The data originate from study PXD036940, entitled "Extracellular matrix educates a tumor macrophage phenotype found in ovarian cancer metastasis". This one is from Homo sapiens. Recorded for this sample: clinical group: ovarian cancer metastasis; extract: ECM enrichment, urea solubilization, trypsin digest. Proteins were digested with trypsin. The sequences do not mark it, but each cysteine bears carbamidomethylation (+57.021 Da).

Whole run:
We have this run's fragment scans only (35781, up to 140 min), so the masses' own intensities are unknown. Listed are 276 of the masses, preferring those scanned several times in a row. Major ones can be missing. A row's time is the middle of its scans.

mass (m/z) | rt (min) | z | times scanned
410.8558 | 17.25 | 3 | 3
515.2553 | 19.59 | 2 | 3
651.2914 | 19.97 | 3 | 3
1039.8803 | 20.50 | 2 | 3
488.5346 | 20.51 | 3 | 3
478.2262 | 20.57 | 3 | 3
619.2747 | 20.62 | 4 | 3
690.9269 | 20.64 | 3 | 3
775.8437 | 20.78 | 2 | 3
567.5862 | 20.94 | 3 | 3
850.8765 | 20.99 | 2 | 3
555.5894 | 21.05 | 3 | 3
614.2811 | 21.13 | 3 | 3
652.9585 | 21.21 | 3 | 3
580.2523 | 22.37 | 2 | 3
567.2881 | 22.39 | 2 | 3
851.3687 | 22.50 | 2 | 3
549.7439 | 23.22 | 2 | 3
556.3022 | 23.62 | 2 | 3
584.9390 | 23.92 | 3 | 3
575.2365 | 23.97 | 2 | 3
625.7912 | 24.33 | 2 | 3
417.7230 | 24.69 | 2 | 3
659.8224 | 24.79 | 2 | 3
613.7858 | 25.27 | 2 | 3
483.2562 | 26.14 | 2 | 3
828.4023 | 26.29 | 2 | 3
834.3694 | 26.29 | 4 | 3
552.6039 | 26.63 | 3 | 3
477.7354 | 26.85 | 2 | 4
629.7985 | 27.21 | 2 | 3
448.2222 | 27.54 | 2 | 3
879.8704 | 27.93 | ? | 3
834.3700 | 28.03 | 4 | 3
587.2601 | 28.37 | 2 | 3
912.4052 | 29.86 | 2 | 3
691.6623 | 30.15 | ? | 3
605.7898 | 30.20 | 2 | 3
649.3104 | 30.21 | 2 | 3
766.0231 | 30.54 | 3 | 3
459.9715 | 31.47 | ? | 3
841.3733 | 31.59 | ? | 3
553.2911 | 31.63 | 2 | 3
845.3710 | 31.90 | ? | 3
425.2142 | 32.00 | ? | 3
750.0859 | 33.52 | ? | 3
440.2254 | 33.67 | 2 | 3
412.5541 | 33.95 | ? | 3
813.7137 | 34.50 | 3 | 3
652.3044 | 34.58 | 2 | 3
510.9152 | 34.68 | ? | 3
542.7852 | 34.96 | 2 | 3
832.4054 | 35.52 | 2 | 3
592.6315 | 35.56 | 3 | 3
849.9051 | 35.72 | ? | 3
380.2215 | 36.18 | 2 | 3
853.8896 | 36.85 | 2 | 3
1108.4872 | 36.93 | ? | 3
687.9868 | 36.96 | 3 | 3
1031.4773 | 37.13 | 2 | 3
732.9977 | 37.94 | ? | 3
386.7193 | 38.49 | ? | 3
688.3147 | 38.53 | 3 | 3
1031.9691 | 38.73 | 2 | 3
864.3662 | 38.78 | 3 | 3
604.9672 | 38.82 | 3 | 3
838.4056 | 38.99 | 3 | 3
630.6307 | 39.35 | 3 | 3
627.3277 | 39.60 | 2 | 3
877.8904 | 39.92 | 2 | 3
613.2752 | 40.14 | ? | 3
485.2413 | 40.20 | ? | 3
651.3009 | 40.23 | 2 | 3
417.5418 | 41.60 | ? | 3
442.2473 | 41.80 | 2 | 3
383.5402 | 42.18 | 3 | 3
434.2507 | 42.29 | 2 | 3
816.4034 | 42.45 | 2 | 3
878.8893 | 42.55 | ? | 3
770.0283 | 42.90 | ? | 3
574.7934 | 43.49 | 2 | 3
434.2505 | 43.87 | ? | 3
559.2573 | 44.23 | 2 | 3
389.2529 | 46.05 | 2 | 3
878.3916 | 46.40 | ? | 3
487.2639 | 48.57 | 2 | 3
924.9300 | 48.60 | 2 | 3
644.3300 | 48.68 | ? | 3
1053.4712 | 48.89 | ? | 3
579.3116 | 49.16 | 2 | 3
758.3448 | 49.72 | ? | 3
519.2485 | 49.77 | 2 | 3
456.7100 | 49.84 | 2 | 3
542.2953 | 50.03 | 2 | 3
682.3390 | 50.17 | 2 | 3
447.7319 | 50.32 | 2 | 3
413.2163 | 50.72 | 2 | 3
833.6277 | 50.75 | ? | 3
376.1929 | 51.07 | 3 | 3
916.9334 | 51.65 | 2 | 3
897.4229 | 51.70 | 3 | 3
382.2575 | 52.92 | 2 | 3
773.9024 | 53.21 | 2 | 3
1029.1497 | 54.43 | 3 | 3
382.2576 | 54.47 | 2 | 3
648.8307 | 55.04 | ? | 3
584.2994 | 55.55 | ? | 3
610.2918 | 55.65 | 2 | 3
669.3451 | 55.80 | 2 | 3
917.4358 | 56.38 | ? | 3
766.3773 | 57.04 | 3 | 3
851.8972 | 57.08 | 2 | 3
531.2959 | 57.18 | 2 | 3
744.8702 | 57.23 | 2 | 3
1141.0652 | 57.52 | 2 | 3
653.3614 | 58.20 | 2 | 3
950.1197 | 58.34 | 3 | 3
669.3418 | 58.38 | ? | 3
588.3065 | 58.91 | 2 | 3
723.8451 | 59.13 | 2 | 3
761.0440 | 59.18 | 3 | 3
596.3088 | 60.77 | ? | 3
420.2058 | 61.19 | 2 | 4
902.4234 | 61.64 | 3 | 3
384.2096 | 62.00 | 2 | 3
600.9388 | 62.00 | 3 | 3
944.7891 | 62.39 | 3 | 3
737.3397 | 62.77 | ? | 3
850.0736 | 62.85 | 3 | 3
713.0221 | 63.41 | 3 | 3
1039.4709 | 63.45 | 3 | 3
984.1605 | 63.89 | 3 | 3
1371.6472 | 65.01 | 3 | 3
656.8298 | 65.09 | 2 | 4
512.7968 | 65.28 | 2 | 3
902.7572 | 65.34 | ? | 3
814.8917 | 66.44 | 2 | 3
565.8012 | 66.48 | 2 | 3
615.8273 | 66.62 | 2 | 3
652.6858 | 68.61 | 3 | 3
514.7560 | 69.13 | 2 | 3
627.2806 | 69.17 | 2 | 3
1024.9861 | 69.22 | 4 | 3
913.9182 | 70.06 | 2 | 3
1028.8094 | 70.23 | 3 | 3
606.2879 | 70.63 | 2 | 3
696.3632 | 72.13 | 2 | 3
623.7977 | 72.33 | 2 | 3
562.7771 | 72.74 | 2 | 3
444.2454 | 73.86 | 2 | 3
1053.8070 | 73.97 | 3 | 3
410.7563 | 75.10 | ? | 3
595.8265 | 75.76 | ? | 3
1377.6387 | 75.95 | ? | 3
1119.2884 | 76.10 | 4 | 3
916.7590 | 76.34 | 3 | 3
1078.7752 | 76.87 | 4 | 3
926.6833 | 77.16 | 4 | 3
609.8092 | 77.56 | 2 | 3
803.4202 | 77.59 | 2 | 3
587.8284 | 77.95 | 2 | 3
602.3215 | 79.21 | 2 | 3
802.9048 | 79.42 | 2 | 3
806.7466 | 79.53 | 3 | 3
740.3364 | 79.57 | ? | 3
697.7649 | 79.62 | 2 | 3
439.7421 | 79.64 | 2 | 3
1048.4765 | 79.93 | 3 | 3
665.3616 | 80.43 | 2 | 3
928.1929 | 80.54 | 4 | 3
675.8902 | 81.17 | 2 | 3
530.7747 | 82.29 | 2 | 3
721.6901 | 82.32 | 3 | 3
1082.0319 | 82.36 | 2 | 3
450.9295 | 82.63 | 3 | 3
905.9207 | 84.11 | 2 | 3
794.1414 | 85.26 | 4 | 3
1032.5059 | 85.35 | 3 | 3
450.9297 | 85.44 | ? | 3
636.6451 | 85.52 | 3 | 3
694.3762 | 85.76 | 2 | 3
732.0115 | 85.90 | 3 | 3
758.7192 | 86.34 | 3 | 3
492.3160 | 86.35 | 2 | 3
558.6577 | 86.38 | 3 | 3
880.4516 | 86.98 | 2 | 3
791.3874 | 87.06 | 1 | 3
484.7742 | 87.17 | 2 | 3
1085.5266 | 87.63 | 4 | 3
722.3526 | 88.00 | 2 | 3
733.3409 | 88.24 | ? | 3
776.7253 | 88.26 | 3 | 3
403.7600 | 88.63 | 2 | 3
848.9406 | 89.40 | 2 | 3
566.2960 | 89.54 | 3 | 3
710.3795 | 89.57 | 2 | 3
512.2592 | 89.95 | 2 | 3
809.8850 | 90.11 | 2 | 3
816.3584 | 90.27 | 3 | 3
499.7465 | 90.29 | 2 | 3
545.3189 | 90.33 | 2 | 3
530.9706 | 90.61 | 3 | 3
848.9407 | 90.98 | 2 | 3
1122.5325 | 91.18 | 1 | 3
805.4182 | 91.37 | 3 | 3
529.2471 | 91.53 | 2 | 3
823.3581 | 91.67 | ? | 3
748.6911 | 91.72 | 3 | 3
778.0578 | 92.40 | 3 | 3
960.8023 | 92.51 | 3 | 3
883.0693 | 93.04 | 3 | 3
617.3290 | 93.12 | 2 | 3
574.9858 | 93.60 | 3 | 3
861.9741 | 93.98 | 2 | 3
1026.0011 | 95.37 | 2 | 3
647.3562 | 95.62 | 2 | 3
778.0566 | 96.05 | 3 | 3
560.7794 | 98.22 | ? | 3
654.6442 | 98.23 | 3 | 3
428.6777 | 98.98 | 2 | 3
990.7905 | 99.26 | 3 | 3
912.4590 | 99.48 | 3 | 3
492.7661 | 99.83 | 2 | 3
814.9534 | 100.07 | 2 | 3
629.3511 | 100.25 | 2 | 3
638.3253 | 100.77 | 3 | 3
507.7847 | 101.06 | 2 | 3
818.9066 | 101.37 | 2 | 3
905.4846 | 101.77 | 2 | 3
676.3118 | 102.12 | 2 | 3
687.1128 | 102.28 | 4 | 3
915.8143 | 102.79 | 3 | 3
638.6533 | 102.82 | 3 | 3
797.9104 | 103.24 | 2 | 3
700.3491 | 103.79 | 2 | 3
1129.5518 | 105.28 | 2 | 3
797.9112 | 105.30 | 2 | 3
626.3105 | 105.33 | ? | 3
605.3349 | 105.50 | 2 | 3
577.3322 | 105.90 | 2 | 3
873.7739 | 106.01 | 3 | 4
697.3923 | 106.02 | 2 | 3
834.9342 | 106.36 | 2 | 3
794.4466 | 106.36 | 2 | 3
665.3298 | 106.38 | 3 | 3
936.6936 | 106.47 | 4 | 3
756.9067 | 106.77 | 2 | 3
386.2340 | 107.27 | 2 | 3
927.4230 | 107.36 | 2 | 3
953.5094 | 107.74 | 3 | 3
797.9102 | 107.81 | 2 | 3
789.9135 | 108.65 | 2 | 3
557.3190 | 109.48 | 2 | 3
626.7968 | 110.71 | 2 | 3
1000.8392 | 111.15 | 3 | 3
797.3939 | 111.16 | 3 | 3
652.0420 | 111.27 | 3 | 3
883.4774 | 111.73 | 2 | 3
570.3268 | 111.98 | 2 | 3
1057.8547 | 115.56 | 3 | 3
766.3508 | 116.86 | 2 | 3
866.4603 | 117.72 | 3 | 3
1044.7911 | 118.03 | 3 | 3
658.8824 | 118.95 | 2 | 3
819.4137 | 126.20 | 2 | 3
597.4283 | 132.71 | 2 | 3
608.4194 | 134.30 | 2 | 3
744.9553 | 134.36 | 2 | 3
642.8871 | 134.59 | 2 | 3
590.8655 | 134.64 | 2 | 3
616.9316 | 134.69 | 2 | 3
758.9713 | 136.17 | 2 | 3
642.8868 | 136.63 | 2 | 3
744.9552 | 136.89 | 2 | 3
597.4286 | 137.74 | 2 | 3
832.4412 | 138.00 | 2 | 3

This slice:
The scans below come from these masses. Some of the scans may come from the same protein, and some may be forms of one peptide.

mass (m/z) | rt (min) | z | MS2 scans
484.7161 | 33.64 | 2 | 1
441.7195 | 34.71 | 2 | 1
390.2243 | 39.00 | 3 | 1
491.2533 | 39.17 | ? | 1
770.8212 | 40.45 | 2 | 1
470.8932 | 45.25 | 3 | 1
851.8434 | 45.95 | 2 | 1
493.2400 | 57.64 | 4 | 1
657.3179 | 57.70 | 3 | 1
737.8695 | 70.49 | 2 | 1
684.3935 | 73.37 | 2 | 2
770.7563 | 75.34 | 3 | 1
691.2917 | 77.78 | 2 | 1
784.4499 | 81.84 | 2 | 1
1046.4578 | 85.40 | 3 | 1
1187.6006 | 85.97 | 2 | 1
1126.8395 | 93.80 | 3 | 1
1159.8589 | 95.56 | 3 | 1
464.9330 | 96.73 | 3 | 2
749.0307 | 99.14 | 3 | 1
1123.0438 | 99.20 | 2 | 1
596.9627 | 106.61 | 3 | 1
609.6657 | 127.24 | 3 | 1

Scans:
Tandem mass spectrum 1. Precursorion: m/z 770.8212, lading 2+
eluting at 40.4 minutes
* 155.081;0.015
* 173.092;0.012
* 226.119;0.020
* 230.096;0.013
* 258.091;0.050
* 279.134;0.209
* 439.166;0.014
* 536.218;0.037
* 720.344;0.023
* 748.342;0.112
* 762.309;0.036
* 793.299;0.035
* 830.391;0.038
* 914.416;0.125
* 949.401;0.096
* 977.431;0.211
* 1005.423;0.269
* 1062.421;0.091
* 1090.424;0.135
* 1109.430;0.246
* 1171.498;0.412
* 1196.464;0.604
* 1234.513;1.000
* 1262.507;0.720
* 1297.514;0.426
Fragment annotation:
ion	m/z
a11+	1234.51
b11+	1262.51
y9+	1196.46
y10+	1297.51
b9+	1005.42
y8+	1109.43
a9+	977.43
y2+	279.13
b7+	748.34
y7+	949.40
int. PC	258.09
y4+	536.22
prec-NH3++	762.31
y6+	793.30
a7+	720.34
b3-H2O+	226.12
b2-H2O+	155.08
y3+	439.17
int. PC-CO	230.10
b2+	173.09
Candidates, best first: {"ATATSCRPCPCPY": "99%"}

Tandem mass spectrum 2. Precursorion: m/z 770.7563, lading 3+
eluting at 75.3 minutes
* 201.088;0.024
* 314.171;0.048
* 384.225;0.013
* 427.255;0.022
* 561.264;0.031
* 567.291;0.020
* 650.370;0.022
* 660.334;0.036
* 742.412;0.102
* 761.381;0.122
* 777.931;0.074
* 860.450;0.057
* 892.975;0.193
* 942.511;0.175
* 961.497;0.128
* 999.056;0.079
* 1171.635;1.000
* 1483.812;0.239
Fragment annotation:
ion	m/z
y10+	1171.64
y13+	1483.81
y16++	892.98
y17++	942.51
y8+	961.50
y6+	761.38
y13++	742.41
y18++	999.06
y14++	777.93
y7+	860.45
b3+	314.17
y5+	660.33
y4+	561.26
b2+	201.09
y11++	650.37
b4+	427.26
int. APSK	384.23
Candidates, best first: {"AELLVTEAPSKPITVTVEEQR": "99%"}

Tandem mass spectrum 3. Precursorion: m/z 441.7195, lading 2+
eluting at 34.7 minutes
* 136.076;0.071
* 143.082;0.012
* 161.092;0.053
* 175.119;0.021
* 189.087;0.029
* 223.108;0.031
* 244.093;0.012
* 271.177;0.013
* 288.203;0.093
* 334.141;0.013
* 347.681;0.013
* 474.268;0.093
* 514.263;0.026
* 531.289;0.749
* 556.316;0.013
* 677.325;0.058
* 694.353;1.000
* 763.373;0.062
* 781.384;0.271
Fragment annotation:
ion	m/z
y6+	694.35
y5+	531.29
y7+	781.38
y4+	474.27
y2+	288.20
immonium Y	136.08
y7-H2O+	763.37
y6-NH3+	677.33
a2+	161.09
b2+	189.09
y5-NH3+	514.26
y1+	175.12
y2-NH3+	271.18
b3-H2O+	334.14
y6++	347.68
int. GGE	244.09
Candidates, best first: {"TSYGGELR": "99%"}

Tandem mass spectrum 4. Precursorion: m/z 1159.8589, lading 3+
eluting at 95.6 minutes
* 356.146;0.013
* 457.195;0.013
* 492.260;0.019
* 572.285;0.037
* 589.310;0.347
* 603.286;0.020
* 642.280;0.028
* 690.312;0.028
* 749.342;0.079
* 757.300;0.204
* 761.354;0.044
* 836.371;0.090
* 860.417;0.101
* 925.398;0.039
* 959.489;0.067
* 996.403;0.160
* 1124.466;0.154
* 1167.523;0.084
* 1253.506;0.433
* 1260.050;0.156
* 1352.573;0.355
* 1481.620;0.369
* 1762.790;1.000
Fragment annotation:
ion	m/z
y15+	1762.79
y10+	1253.51
y12+	1481.62
y11+	1352.57
y5+	589.31
y8+	996.40
y22++	1260.05
y9+	1124.47
b9+	860.42
y7+	836.37
y6+	749.34
b10+	959.49
y5-NH3+	572.29
b7+	690.31
y4+	492.26
int. PEE	356.15
int. PEET	457.20
Candidates, best first: {"VSGISMDVAVPEETGQDPALEVEQCSCPPGYR": "90%"}

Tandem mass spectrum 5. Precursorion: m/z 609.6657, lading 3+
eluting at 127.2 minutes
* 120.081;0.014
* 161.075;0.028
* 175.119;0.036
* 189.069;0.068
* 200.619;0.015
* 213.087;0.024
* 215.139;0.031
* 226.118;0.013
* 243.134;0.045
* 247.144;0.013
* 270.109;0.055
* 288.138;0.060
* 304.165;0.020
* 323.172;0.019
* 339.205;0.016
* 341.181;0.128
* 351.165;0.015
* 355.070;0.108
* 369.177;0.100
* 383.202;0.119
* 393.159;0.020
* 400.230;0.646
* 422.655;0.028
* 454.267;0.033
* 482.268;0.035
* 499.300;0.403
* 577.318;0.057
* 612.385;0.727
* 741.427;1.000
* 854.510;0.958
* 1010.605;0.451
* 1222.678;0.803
Fragment annotation:
ion	m/z
y6+	741.43
y7+	854.51
y11+	1222.68
y5+	612.39
y3+	400.23
y9+	1010.61
y4+	499.30
y3-NH3+	383.20
int. PDGV	369.18
b2+	189.07
b3+	288.14
int. PDG	270.11
int. LE	243.13
y1+	175.12
y4-NH3+	482.27
int. LE-CO	215.14
a2+	161.08
int. PD	213.09
int. VFG	304.17
y3++	200.62
immonium F	120.08
int. VF	247.14
int. PQ	226.12
Candidates, best first: {"GMVFGIPDGVLELVPQR": "99%"}

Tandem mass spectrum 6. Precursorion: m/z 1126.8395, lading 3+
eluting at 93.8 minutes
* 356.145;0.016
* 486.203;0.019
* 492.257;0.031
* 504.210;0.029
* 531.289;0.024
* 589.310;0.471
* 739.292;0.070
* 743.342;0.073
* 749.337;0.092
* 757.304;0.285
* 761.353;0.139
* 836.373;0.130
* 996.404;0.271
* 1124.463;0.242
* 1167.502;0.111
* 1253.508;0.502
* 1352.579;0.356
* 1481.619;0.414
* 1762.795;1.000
Compared with scan 4, this peptide measures about 99.06 Da lighter. Recurring here: that scan's y6+, y7+, y8+, y9+, y10+, y11+, y12+ and y15+. Shifted by that mass: that scan's b9+ to 761.35 (b8+ here).
Fragment annotation:
ion	m/z
y15+	1762.80
y10+	1253.51
y5+	589.31
y12+	1481.62
y11+	1352.58
y8+	996.40
y9+	1124.46
b8+	761.35
y7+	836.37
y6+	749.34
b8-H2O+	743.34
y4+	492.26
int. PEE	356.15
Candidates, best first: {"SGISMDVAVPEETGQDPALEVEQCSCPPGYR": "90%"}

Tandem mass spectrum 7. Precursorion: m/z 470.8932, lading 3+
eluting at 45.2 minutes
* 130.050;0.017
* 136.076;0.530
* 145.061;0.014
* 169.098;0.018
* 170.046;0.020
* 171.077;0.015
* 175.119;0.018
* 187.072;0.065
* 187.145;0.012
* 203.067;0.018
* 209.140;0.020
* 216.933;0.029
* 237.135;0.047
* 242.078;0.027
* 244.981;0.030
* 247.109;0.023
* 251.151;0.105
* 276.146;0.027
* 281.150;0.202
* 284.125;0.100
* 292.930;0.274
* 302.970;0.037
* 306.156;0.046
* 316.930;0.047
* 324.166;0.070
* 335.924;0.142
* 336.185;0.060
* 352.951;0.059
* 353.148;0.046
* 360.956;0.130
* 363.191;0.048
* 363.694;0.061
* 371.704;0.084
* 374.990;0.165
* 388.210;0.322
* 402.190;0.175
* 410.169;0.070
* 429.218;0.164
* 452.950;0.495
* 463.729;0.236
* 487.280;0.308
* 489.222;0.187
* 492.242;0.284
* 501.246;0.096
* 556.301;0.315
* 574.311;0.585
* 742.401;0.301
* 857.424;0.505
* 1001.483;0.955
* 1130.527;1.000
Fragment annotation:
ion	m/z
b11+	1130.53
b10+	1001.48
b5+	574.31
immonium Y	136.08
b8+	857.42
b3+	388.21
b5-H2O+	556.30
b4+	487.28
b7+	742.40
b10-H2O++	492.24
b9-H2O++	463.73
y2+	281.15
b8++	429.22
b2+	251.15
int. PAD	284.13
b10++	501.25
b7++	371.70
int. HVS	324.17
int. AD	187.07
b6++	336.19
int. HV	237.14
int. HVS-H2O	306.16
int. HV-CO	209.14
int. DS	203.07
int. PA	169.10
int. SG	145.06
Candidates, best first: {"LHHVSPADSGEYV": "99%"}

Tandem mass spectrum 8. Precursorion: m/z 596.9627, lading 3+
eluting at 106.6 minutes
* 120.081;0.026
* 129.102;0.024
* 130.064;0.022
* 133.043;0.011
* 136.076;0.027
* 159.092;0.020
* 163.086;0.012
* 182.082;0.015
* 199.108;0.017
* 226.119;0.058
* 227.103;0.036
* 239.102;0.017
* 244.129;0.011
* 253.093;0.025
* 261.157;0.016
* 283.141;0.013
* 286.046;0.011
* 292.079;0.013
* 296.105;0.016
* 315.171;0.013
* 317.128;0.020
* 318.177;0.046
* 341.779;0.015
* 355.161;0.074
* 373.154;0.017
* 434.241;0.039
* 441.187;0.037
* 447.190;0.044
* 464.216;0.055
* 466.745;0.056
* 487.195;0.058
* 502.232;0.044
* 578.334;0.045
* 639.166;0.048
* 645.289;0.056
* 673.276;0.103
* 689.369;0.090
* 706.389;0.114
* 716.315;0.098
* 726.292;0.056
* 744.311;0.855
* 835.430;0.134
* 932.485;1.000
Fragment annotation:
ion	m/z
y8+	932.49
b6+	744.31
y7+	835.43
y6+	706.39
b5+	673.28
a6+	716.32
y6-NH3+	689.37
int. PEQ	355.16
b4+	487.20
y8++	466.75
y3+	318.18
y5+	578.33
int. PEQF	502.23
int. PE	227.10
immonium F	120.08
b2+	253.09
y1-H2O+	129.10
immonium W	159.09
int. PE-CO	199.11
y2+	261.16
y2-NH3+	244.13
Candidates, best first: {"HDSFWALPEQFLGNK": "99%"}

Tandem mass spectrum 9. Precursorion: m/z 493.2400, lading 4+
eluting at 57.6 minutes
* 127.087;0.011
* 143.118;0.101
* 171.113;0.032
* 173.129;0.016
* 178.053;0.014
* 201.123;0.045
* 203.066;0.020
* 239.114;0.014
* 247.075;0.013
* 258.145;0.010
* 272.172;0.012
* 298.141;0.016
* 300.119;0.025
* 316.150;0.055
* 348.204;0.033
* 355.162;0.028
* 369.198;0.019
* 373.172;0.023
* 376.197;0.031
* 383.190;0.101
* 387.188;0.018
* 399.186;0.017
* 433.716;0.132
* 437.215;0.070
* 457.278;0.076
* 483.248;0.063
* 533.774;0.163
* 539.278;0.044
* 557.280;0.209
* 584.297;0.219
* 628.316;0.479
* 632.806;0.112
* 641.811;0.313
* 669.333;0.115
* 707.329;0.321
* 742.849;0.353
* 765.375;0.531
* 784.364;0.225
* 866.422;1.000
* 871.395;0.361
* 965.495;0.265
Fragment annotation:
ion	m/z
y8+	866.42
y7+	765.38
y6+	628.32
y14++	742.85
y12++	641.81
y9+	965.50
y11++	584.30
y5+	557.28
y10++	533.77
y8++	433.72
y12-H2O++	632.81
y7++	383.19
a2+	143.12
y9++	483.25
int. LSD	316.15
int. LS	201.12
b6-H2O+	539.28
b2+	171.11
b4-H2O+	355.16
b4+	373.17
int. SD	203.07
y3+	369.20
int. SDIA	387.19
int. LSD-H2O	298.14
int. LS-CO	173.13
int. TH	239.11
int. MD	247.08
b3+	258.15
Candidates, best first: {"GLSDIAMDTTVTHATSHGR": "99%"}

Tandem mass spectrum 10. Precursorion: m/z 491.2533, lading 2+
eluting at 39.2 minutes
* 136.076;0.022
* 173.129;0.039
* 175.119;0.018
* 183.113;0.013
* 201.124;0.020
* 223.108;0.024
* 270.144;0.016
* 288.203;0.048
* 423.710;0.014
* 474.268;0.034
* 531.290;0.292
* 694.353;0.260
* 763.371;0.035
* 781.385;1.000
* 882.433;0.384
Compared with scan 3, this peptide measures about 99.07 Da heavier. The peaks in common include scan 3's y1+, y2+, y4+, y5+, y6+ and y7+.
Fragment annotation:
ion	m/z
y7+	781.39
y8+	882.43
y5+	531.29
y6+	694.35
y2+	288.20
a2+	173.13
y7-H2O+	763.37
y4+	474.27
immonium Y	136.08
b2+	201.12
y1+	175.12
b3-H2O+	270.14
b2-H2O+	183.11
Candidates, best first: {"VTSYGGELR": "99%"}

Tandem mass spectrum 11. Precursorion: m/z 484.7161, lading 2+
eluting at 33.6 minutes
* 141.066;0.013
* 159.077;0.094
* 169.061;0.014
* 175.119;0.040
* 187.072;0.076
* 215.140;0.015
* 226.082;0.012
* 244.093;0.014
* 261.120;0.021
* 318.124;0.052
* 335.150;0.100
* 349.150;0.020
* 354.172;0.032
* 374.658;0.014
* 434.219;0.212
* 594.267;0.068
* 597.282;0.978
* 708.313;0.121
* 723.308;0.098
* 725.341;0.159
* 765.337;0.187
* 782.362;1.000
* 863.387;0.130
Fragment annotation:
ion	m/z
y6+	782.36
y4+	597.28
y3+	434.22
y6-NH3+	765.34
y5+	725.34
y5-NH3+	708.31
y2+	335.15
a2+	159.08
b2+	187.07
y2-NH3+	318.12
y1+	175.12
int. GQY	349.15
b3+	244.09
b2-H2O+	169.06
b3-H2O+	226.08
Candidates, best first: {"DAGQYVCR": "99%"}

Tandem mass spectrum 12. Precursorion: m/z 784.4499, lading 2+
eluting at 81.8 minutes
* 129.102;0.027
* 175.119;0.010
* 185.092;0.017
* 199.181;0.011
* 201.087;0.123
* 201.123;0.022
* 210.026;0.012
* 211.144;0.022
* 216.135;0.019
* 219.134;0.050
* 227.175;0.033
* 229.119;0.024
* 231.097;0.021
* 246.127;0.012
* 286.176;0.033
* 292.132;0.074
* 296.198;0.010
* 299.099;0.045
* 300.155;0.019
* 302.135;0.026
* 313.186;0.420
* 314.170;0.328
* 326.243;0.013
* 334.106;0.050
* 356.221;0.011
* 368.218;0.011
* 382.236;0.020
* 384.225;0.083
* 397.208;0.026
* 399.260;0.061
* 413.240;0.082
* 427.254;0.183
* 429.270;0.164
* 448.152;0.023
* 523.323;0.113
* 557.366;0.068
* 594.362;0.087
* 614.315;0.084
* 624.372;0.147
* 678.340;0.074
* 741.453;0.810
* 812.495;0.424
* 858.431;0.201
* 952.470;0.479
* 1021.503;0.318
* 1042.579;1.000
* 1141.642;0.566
Compared with scan 2, this peptide measures about 742.36 Da lighter. The peaks in common include scan 2's b2+, b3+ and b4+. Moved by the same mass: scan 2's y8+ to 219.13 (y2+ here), y10+ to 429.27 (y4+ here), y13+ to 741.45 (y7+ here).
Fragment annotation:
ion	m/z
y10+	1042.58
y7+	741.45
y11+	1141.64
y8+	812.50
int. PSK	313.19
b3+	314.17
b4+	427.25
y4+	429.27
int. PSKPIT	624.37
b2+	201.09
int. PSKPI	523.32
int. APSK	384.23
y5+	557.37
a4+	399.26
y2+	219.13
int. LL	227.18
a3+	286.18
int. TEA	302.14
int. PI	211.14
y2-H2O+	201.12
int. TE	231.10
int. SK	216.14
int. PS	185.09
int. LLV	326.24
int. LL-CO	199.18
int. ELL	356.22
Candidates, best first: {"AELLVTEAPSKPITV": "99%"}

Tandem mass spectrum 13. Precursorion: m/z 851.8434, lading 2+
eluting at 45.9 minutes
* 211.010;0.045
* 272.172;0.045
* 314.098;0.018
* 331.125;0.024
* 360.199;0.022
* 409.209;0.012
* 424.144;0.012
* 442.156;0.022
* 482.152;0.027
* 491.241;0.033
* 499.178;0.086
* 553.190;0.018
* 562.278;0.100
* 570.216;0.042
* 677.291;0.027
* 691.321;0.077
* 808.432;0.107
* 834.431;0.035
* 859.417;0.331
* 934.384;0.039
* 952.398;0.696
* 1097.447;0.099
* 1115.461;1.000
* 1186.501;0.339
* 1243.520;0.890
Fragment annotation:
ion	m/z
y9+	1115.46
y11+	1243.52
y8+	952.40
y10+	1186.50
y5+	562.28
y9-H2O+	1097.45
b5-H2O+	499.18
y6+	691.32
b6-H2O+	570.22
y8-H2O+	934.38
y4+	491.24
y12-H2O++	677.29
int. SDQ	331.13
y3+	360.20
b4-H2O+	442.16
b3-H2O+	314.10
Candidates, best first: {"ESDQGAYTCEAMNAR": "99%"}

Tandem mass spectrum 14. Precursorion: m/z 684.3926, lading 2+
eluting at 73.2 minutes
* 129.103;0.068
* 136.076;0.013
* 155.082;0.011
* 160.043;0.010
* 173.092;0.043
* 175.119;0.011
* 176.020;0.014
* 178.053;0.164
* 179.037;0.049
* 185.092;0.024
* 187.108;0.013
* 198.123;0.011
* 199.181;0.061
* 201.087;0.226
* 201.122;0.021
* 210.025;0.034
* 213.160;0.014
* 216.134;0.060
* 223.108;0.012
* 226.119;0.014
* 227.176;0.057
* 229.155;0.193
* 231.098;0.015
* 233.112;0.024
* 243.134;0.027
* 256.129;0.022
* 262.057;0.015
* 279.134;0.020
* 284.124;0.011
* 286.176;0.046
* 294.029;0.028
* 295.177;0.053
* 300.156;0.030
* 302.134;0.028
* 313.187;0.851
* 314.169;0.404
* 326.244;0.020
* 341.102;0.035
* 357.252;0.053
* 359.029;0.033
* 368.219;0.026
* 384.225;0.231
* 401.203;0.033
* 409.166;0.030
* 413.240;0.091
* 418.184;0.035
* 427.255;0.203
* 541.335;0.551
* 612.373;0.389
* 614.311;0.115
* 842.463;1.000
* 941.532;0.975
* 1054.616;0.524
Compared with scan 12, the neutral mass is about 200.11 Da lighter. Recurring here: scan 12's b2+, b3+ and b4+. Moved by the same mass: scan 12's y4+ to 229.16 (y2+ here), y5+ to 357.25 (y3+ here), y7+ to 541.34 (y5+ here), y8+ to 612.37 (y6+ here), y10+ to 842.46 (y8+ here).
Fragment annotation:
ion	m/z
y8+	842.46
y9+	941.53
int. PSK	313.19
y5+	541.34
y10+	1054.62
b3+	314.17
y6+	612.37
int. APSK	384.23
b2+	201.09
b4+	427.26
y2+	229.16
int. LL-CO	199.18
int. SK	216.13
int. LL	227.18
y3+	357.25
int. PSK-H2O	295.18
a3+	286.18
a2+	173.09
int. VTEA	401.20
int. TEA	302.13
int. EL	243.13
int. PS	185.09
int. APS	256.13
int. VT	201.12
int. LLV	326.24
int. TE	231.10
int. LV	213.16
int. TEA-H2O	284.12
int. SK-H2O	198.12
Candidates, best first: {"AELLVTEAPSKPI": "99%"}

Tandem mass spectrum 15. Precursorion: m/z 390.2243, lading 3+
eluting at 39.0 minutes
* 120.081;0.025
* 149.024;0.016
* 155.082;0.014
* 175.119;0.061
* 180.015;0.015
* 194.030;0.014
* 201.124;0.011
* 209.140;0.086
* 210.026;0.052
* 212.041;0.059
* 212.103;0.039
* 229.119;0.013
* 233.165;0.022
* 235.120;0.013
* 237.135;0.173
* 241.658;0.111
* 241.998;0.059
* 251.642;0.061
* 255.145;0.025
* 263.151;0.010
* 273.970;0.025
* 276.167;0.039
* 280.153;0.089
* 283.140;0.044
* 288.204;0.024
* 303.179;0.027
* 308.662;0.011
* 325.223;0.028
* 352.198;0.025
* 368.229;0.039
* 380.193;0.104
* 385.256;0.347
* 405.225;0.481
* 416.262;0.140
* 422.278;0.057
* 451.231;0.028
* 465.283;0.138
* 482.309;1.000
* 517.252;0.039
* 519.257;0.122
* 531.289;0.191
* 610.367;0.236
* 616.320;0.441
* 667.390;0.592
Fragment annotation:
ion	m/z
y4+	482.31
y7+	667.39
b4+	405.23
b7+	616.32
y3+	385.26
y6+	610.37
b2+	237.14
y4-NH3+	465.28
y4++	241.66
int. PAPGG	380.19
b6++	280.15
a2+	209.14
b5++	251.64
y1+	175.12
int. APGG	283.14
int. PGG	212.10
y3-NH3+	368.23
int. PAPGGA	451.23
y2+	288.20
int. PG	155.08
b7++	308.66
Candidates, best first: {"HVPAPGGAPPIR": "99%"}

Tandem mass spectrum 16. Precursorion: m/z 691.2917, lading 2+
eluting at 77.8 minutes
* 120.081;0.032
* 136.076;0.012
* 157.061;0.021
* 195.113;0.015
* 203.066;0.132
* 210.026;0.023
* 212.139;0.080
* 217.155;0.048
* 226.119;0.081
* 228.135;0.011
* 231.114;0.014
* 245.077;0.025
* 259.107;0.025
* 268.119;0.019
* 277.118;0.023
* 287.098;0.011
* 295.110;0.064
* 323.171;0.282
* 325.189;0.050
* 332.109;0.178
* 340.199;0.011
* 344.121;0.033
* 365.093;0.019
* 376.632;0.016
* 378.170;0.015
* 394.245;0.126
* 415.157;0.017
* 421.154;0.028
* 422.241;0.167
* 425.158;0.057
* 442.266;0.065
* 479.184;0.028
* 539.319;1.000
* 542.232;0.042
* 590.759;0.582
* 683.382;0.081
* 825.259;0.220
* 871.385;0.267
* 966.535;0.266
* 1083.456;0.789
Fragment annotation:
ion	m/z
y5+	539.32
int. PPQ	323.17
b7-H2O+	825.26
b3+	332.11
int. PPQV	422.24
b2+	203.07
y4+	442.27
int. PQV	325.19
y2+	217.16
immonium F	120.08
int. GCM(+15.99)	365.09
Candidates, best first: {"SDEFGCM(+15.99)PPQVV": "99%"}

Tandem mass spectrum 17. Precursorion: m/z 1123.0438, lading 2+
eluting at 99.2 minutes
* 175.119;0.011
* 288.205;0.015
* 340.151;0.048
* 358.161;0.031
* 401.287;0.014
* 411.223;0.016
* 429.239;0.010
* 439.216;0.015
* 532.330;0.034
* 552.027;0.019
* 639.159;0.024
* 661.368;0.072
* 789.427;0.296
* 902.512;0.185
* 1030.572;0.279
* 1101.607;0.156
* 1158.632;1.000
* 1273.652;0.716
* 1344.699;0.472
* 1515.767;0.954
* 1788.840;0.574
Fragment annotation:
ion	m/z
y10+	1158.63
y14+	1515.77
y11+	1273.65
y17+	1788.84
y12+	1344.70
y6+	789.43
y8+	1030.57
y7+	902.51
y9+	1101.61
y5+	661.37
b3-H2O+	340.15
y4+	532.33
b3+	358.16
y2+	288.21
b4-H2O+	439.22
y3+	401.29
y1+	175.12
Candidates, best first: {"ELDVGSEGNADGAQIQEMLLR": "99%"}

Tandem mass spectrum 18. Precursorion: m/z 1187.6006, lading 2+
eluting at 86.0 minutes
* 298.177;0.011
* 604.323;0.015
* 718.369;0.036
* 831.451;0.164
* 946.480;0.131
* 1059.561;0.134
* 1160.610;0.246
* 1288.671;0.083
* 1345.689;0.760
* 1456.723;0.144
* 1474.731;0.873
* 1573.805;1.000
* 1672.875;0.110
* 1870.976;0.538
Fragment annotation:
ion	m/z
y14+	1573.81
y13+	1474.73
y12+	1345.69
y17+	1870.98
y10+	1160.61
y7+	831.45
y13-H2O+	1456.72
y9+	1059.56
y8+	946.48
y15+	1672.88
y11+	1288.67
y6+	718.37
y5+	604.32
int. PTV	298.18
Candidates, best first: {"IESSSPTVVEGQTLDLNCVVAR": "99%"}

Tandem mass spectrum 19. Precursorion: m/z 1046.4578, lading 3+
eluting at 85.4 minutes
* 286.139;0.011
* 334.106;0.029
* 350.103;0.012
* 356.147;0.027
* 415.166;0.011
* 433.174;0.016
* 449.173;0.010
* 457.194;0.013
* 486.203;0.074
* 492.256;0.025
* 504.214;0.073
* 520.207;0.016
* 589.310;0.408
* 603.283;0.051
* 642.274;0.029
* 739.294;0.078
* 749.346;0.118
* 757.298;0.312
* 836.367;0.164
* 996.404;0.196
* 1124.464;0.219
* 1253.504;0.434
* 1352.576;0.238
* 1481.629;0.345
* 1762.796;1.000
Compared with scan 6, this peptide measures about 241.15 Da lighter. Recurring here: that scan's y6+, y7+, y8+, y9+, y10+, y11+, y12+ and y15+.
Fragment annotation:
ion	m/z
y15+	1762.80
y10+	1253.50
y5+	589.31
y12+	1481.63
y11+	1352.58
y9+	1124.46
y8+	996.40
y7+	836.37
y6+	749.35
b5-H2O+	486.20
b5+	504.21
b6+	603.28
b3+	334.11
y4+	492.26
b4+	433.17
b4-H2O+	415.17
int. DVA	286.14
Candidates, best first: {"SMDVAVP(+15.99)EETGQDPALEVEQCSCPPGYR": "95%"}

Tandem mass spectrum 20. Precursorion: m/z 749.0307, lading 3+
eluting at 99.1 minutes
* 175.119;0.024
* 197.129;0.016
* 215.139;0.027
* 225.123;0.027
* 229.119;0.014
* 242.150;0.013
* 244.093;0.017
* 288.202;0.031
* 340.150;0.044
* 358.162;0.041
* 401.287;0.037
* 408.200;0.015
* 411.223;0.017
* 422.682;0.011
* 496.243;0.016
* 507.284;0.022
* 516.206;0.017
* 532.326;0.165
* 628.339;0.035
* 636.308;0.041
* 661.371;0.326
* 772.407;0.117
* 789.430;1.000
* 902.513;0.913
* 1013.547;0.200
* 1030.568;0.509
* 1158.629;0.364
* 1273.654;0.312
Same neutral mass as scan 17, in a different charge state and at about the same time. Shared peaks include scan 17's y3+, y4+, y5+, y6+, y7+, y8+, y10+ and y11+.
Fragment annotation:
ion	m/z
y6+	789.43
y7+	902.51
y8+	1030.57
y10+	1158.63
y5+	661.37
y11+	1273.65
y8-NH3+	1013.55
y4+	532.33
y6-NH3+	772.41
b3-H2O+	340.15
b3+	358.16
y3+	401.29
y2+	288.20
a2+	215.14
b2-H2O+	225.12
y1+	175.12
int. ADG	244.09
b5-H2O+	496.24
int. LD	229.12
int. QI	242.15
Candidates, best first: {"ELDVGSEGNADGAQIQEMLLR": "99%"}

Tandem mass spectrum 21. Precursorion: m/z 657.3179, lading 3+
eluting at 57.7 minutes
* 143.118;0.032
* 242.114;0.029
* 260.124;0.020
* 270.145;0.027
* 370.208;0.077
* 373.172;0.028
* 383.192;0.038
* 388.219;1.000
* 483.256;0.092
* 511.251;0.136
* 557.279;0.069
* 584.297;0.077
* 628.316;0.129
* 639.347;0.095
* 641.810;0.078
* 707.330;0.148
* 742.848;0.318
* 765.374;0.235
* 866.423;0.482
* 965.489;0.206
Same neutral mass as scan 9, at another charge and at about the same time. The peaks in common include scan 9's y6+, y7+, y7++, y8+, y9+, y11++, y12++ and y14++.
Fragment annotation:
ion	m/z
y8+	866.42
y14++	742.85
y7+	765.37
y9+	965.49
y6+	628.32
y12++	641.81
y11++	584.30
y5+	557.28
y7++	383.19
a2+	143.12
int. ATS-H2O	242.11
b4+	373.17
int. ATS	260.12
Candidates, best first: {"GLSDIAMDTTVTHATSHGR": "99%"}

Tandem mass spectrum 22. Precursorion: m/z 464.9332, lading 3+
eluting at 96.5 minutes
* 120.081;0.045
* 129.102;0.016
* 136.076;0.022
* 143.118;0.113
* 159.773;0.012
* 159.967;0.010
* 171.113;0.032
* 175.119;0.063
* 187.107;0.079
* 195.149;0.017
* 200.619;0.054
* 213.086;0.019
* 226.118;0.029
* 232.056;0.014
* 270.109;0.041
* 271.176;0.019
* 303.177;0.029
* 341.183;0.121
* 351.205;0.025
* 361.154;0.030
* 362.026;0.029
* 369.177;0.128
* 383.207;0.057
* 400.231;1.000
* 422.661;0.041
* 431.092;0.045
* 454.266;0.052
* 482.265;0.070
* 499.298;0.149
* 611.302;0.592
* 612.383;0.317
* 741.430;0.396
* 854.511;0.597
Compared with scan 5, the neutral mass is about 434.20 Da lighter. Shared peaks include that scan's y1+, y3+, y3++, y4+, y5+, y6+ and y7+.
Fragment annotation:
ion	m/z
y3+	400.23
y7+	854.51
int. PDGVLE	611.30
y6+	741.43
y5+	612.38
y4+	499.30
int. PDGV	369.18
a2+	143.12
int. PDGVL	482.27
y1+	175.12
y3-NH3+	383.21
y3++	200.62
int. PDG	270.11
b2+	171.11
y2+	303.18
int. PQ	226.12
int. PD	213.09
Candidates, best first: {"GIPDGVLELVPQR": "99%"}

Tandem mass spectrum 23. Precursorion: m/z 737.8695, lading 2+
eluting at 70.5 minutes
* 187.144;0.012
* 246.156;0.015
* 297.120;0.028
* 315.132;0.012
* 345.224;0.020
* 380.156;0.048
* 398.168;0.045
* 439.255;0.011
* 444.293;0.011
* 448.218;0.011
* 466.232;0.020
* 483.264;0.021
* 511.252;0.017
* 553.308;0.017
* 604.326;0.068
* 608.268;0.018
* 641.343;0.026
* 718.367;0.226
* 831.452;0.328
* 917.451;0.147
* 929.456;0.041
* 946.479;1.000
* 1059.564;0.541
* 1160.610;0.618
Compared with scan 18, this peptide measures about 899.46 Da lighter. Shared peaks include scan 18's y5+, y6+, y7+, y8+, y9+ and y10+.
Fragment annotation:
ion	m/z
y8+	946.48
y10+	1160.61
y9+	1059.56
y7+	831.45
y6+	718.37
y5+	604.33
b4-H2O+	398.17
y8-NH3+	929.46
b3-H2O+	297.12
y3+	345.22
b5-H2O+	511.25
y2+	246.16
b3+	315.13
y4+	444.29
Candidates, best first: {"EGQTLDLNCVVAR": "99%"}

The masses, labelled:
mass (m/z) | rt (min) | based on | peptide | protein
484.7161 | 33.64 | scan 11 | DAGQYVCR | HSPG2
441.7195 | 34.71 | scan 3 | TSYGGELR | HSPG2
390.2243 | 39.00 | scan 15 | HVPAPGGAPPIR | HSPG2
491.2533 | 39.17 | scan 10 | VTSYGGELR | HSPG2
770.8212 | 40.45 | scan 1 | ATATSCRPCPCPY | HSPG2
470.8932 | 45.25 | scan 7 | LHHVSPADSGEYV | HSPG2
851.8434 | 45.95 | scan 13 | ESDQGAYTCEAMNAR | HSPG2
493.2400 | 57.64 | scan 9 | GLSDIAMDTTVTHATSHGR | HSPG2
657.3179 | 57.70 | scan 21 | GLSDIAMDTTVTHATSHGR | HSPG2
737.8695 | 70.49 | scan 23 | EGQTLDLNCVVAR | HSPG2
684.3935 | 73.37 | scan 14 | AELLVTEAPSKPI | HSPG2
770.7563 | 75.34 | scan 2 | AELLVTEAPSKPITVTVEEQR | HSPG2
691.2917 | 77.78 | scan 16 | SDEFGCM(+15.99)PPQVV | HSPG2
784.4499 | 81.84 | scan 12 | AELLVTEAPSKPITV | HSPG2
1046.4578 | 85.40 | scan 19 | SMDVAVP(+15.99)EETGQDPALEVEQCSCPPGYR | HSPG2
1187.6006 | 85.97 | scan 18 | IESSSPTVVEGQTLDLNCVVAR | HSPG2
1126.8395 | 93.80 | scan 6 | SGISMDVAVPEETGQDPALEVEQCSCPPGYR | HSPG2
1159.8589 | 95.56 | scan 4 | VSGISMDVAVPEETGQDPALEVEQCSCPPGYR | HSPG2
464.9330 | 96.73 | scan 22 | GIPDGVLELVPQR | HSPG2
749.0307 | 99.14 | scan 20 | ELDVGSEGNADGAQIQEMLLR | HSPG2
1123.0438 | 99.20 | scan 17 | ELDVGSEGNADGAQIQEMLLR | HSPG2
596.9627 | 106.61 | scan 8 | HDSFWALPEQFLGNK | HSPG2
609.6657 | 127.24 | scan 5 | GMVFGIPDGVLELVPQR | HSPG2

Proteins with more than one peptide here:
- Scans 1, 2, 3, 4, 5, 6, 7, 8, 9, 10, 11, 12, 13, 14, 15, 16, 17, 18, 19, 20, 21, 22 and 23: 21 peptides of Basement membrane-specific heparan sulfate proteoglycan core protein (HSPG2, P98160). These scans cover residues 147-167, 398-409, 471-502, 592-606, 706-724, 806-818, 1002-1010, 1102-1133, 1759-1779, 2305-2312, 2634-2655, 2780-2792 and 2819-2830 of its 4391 residues.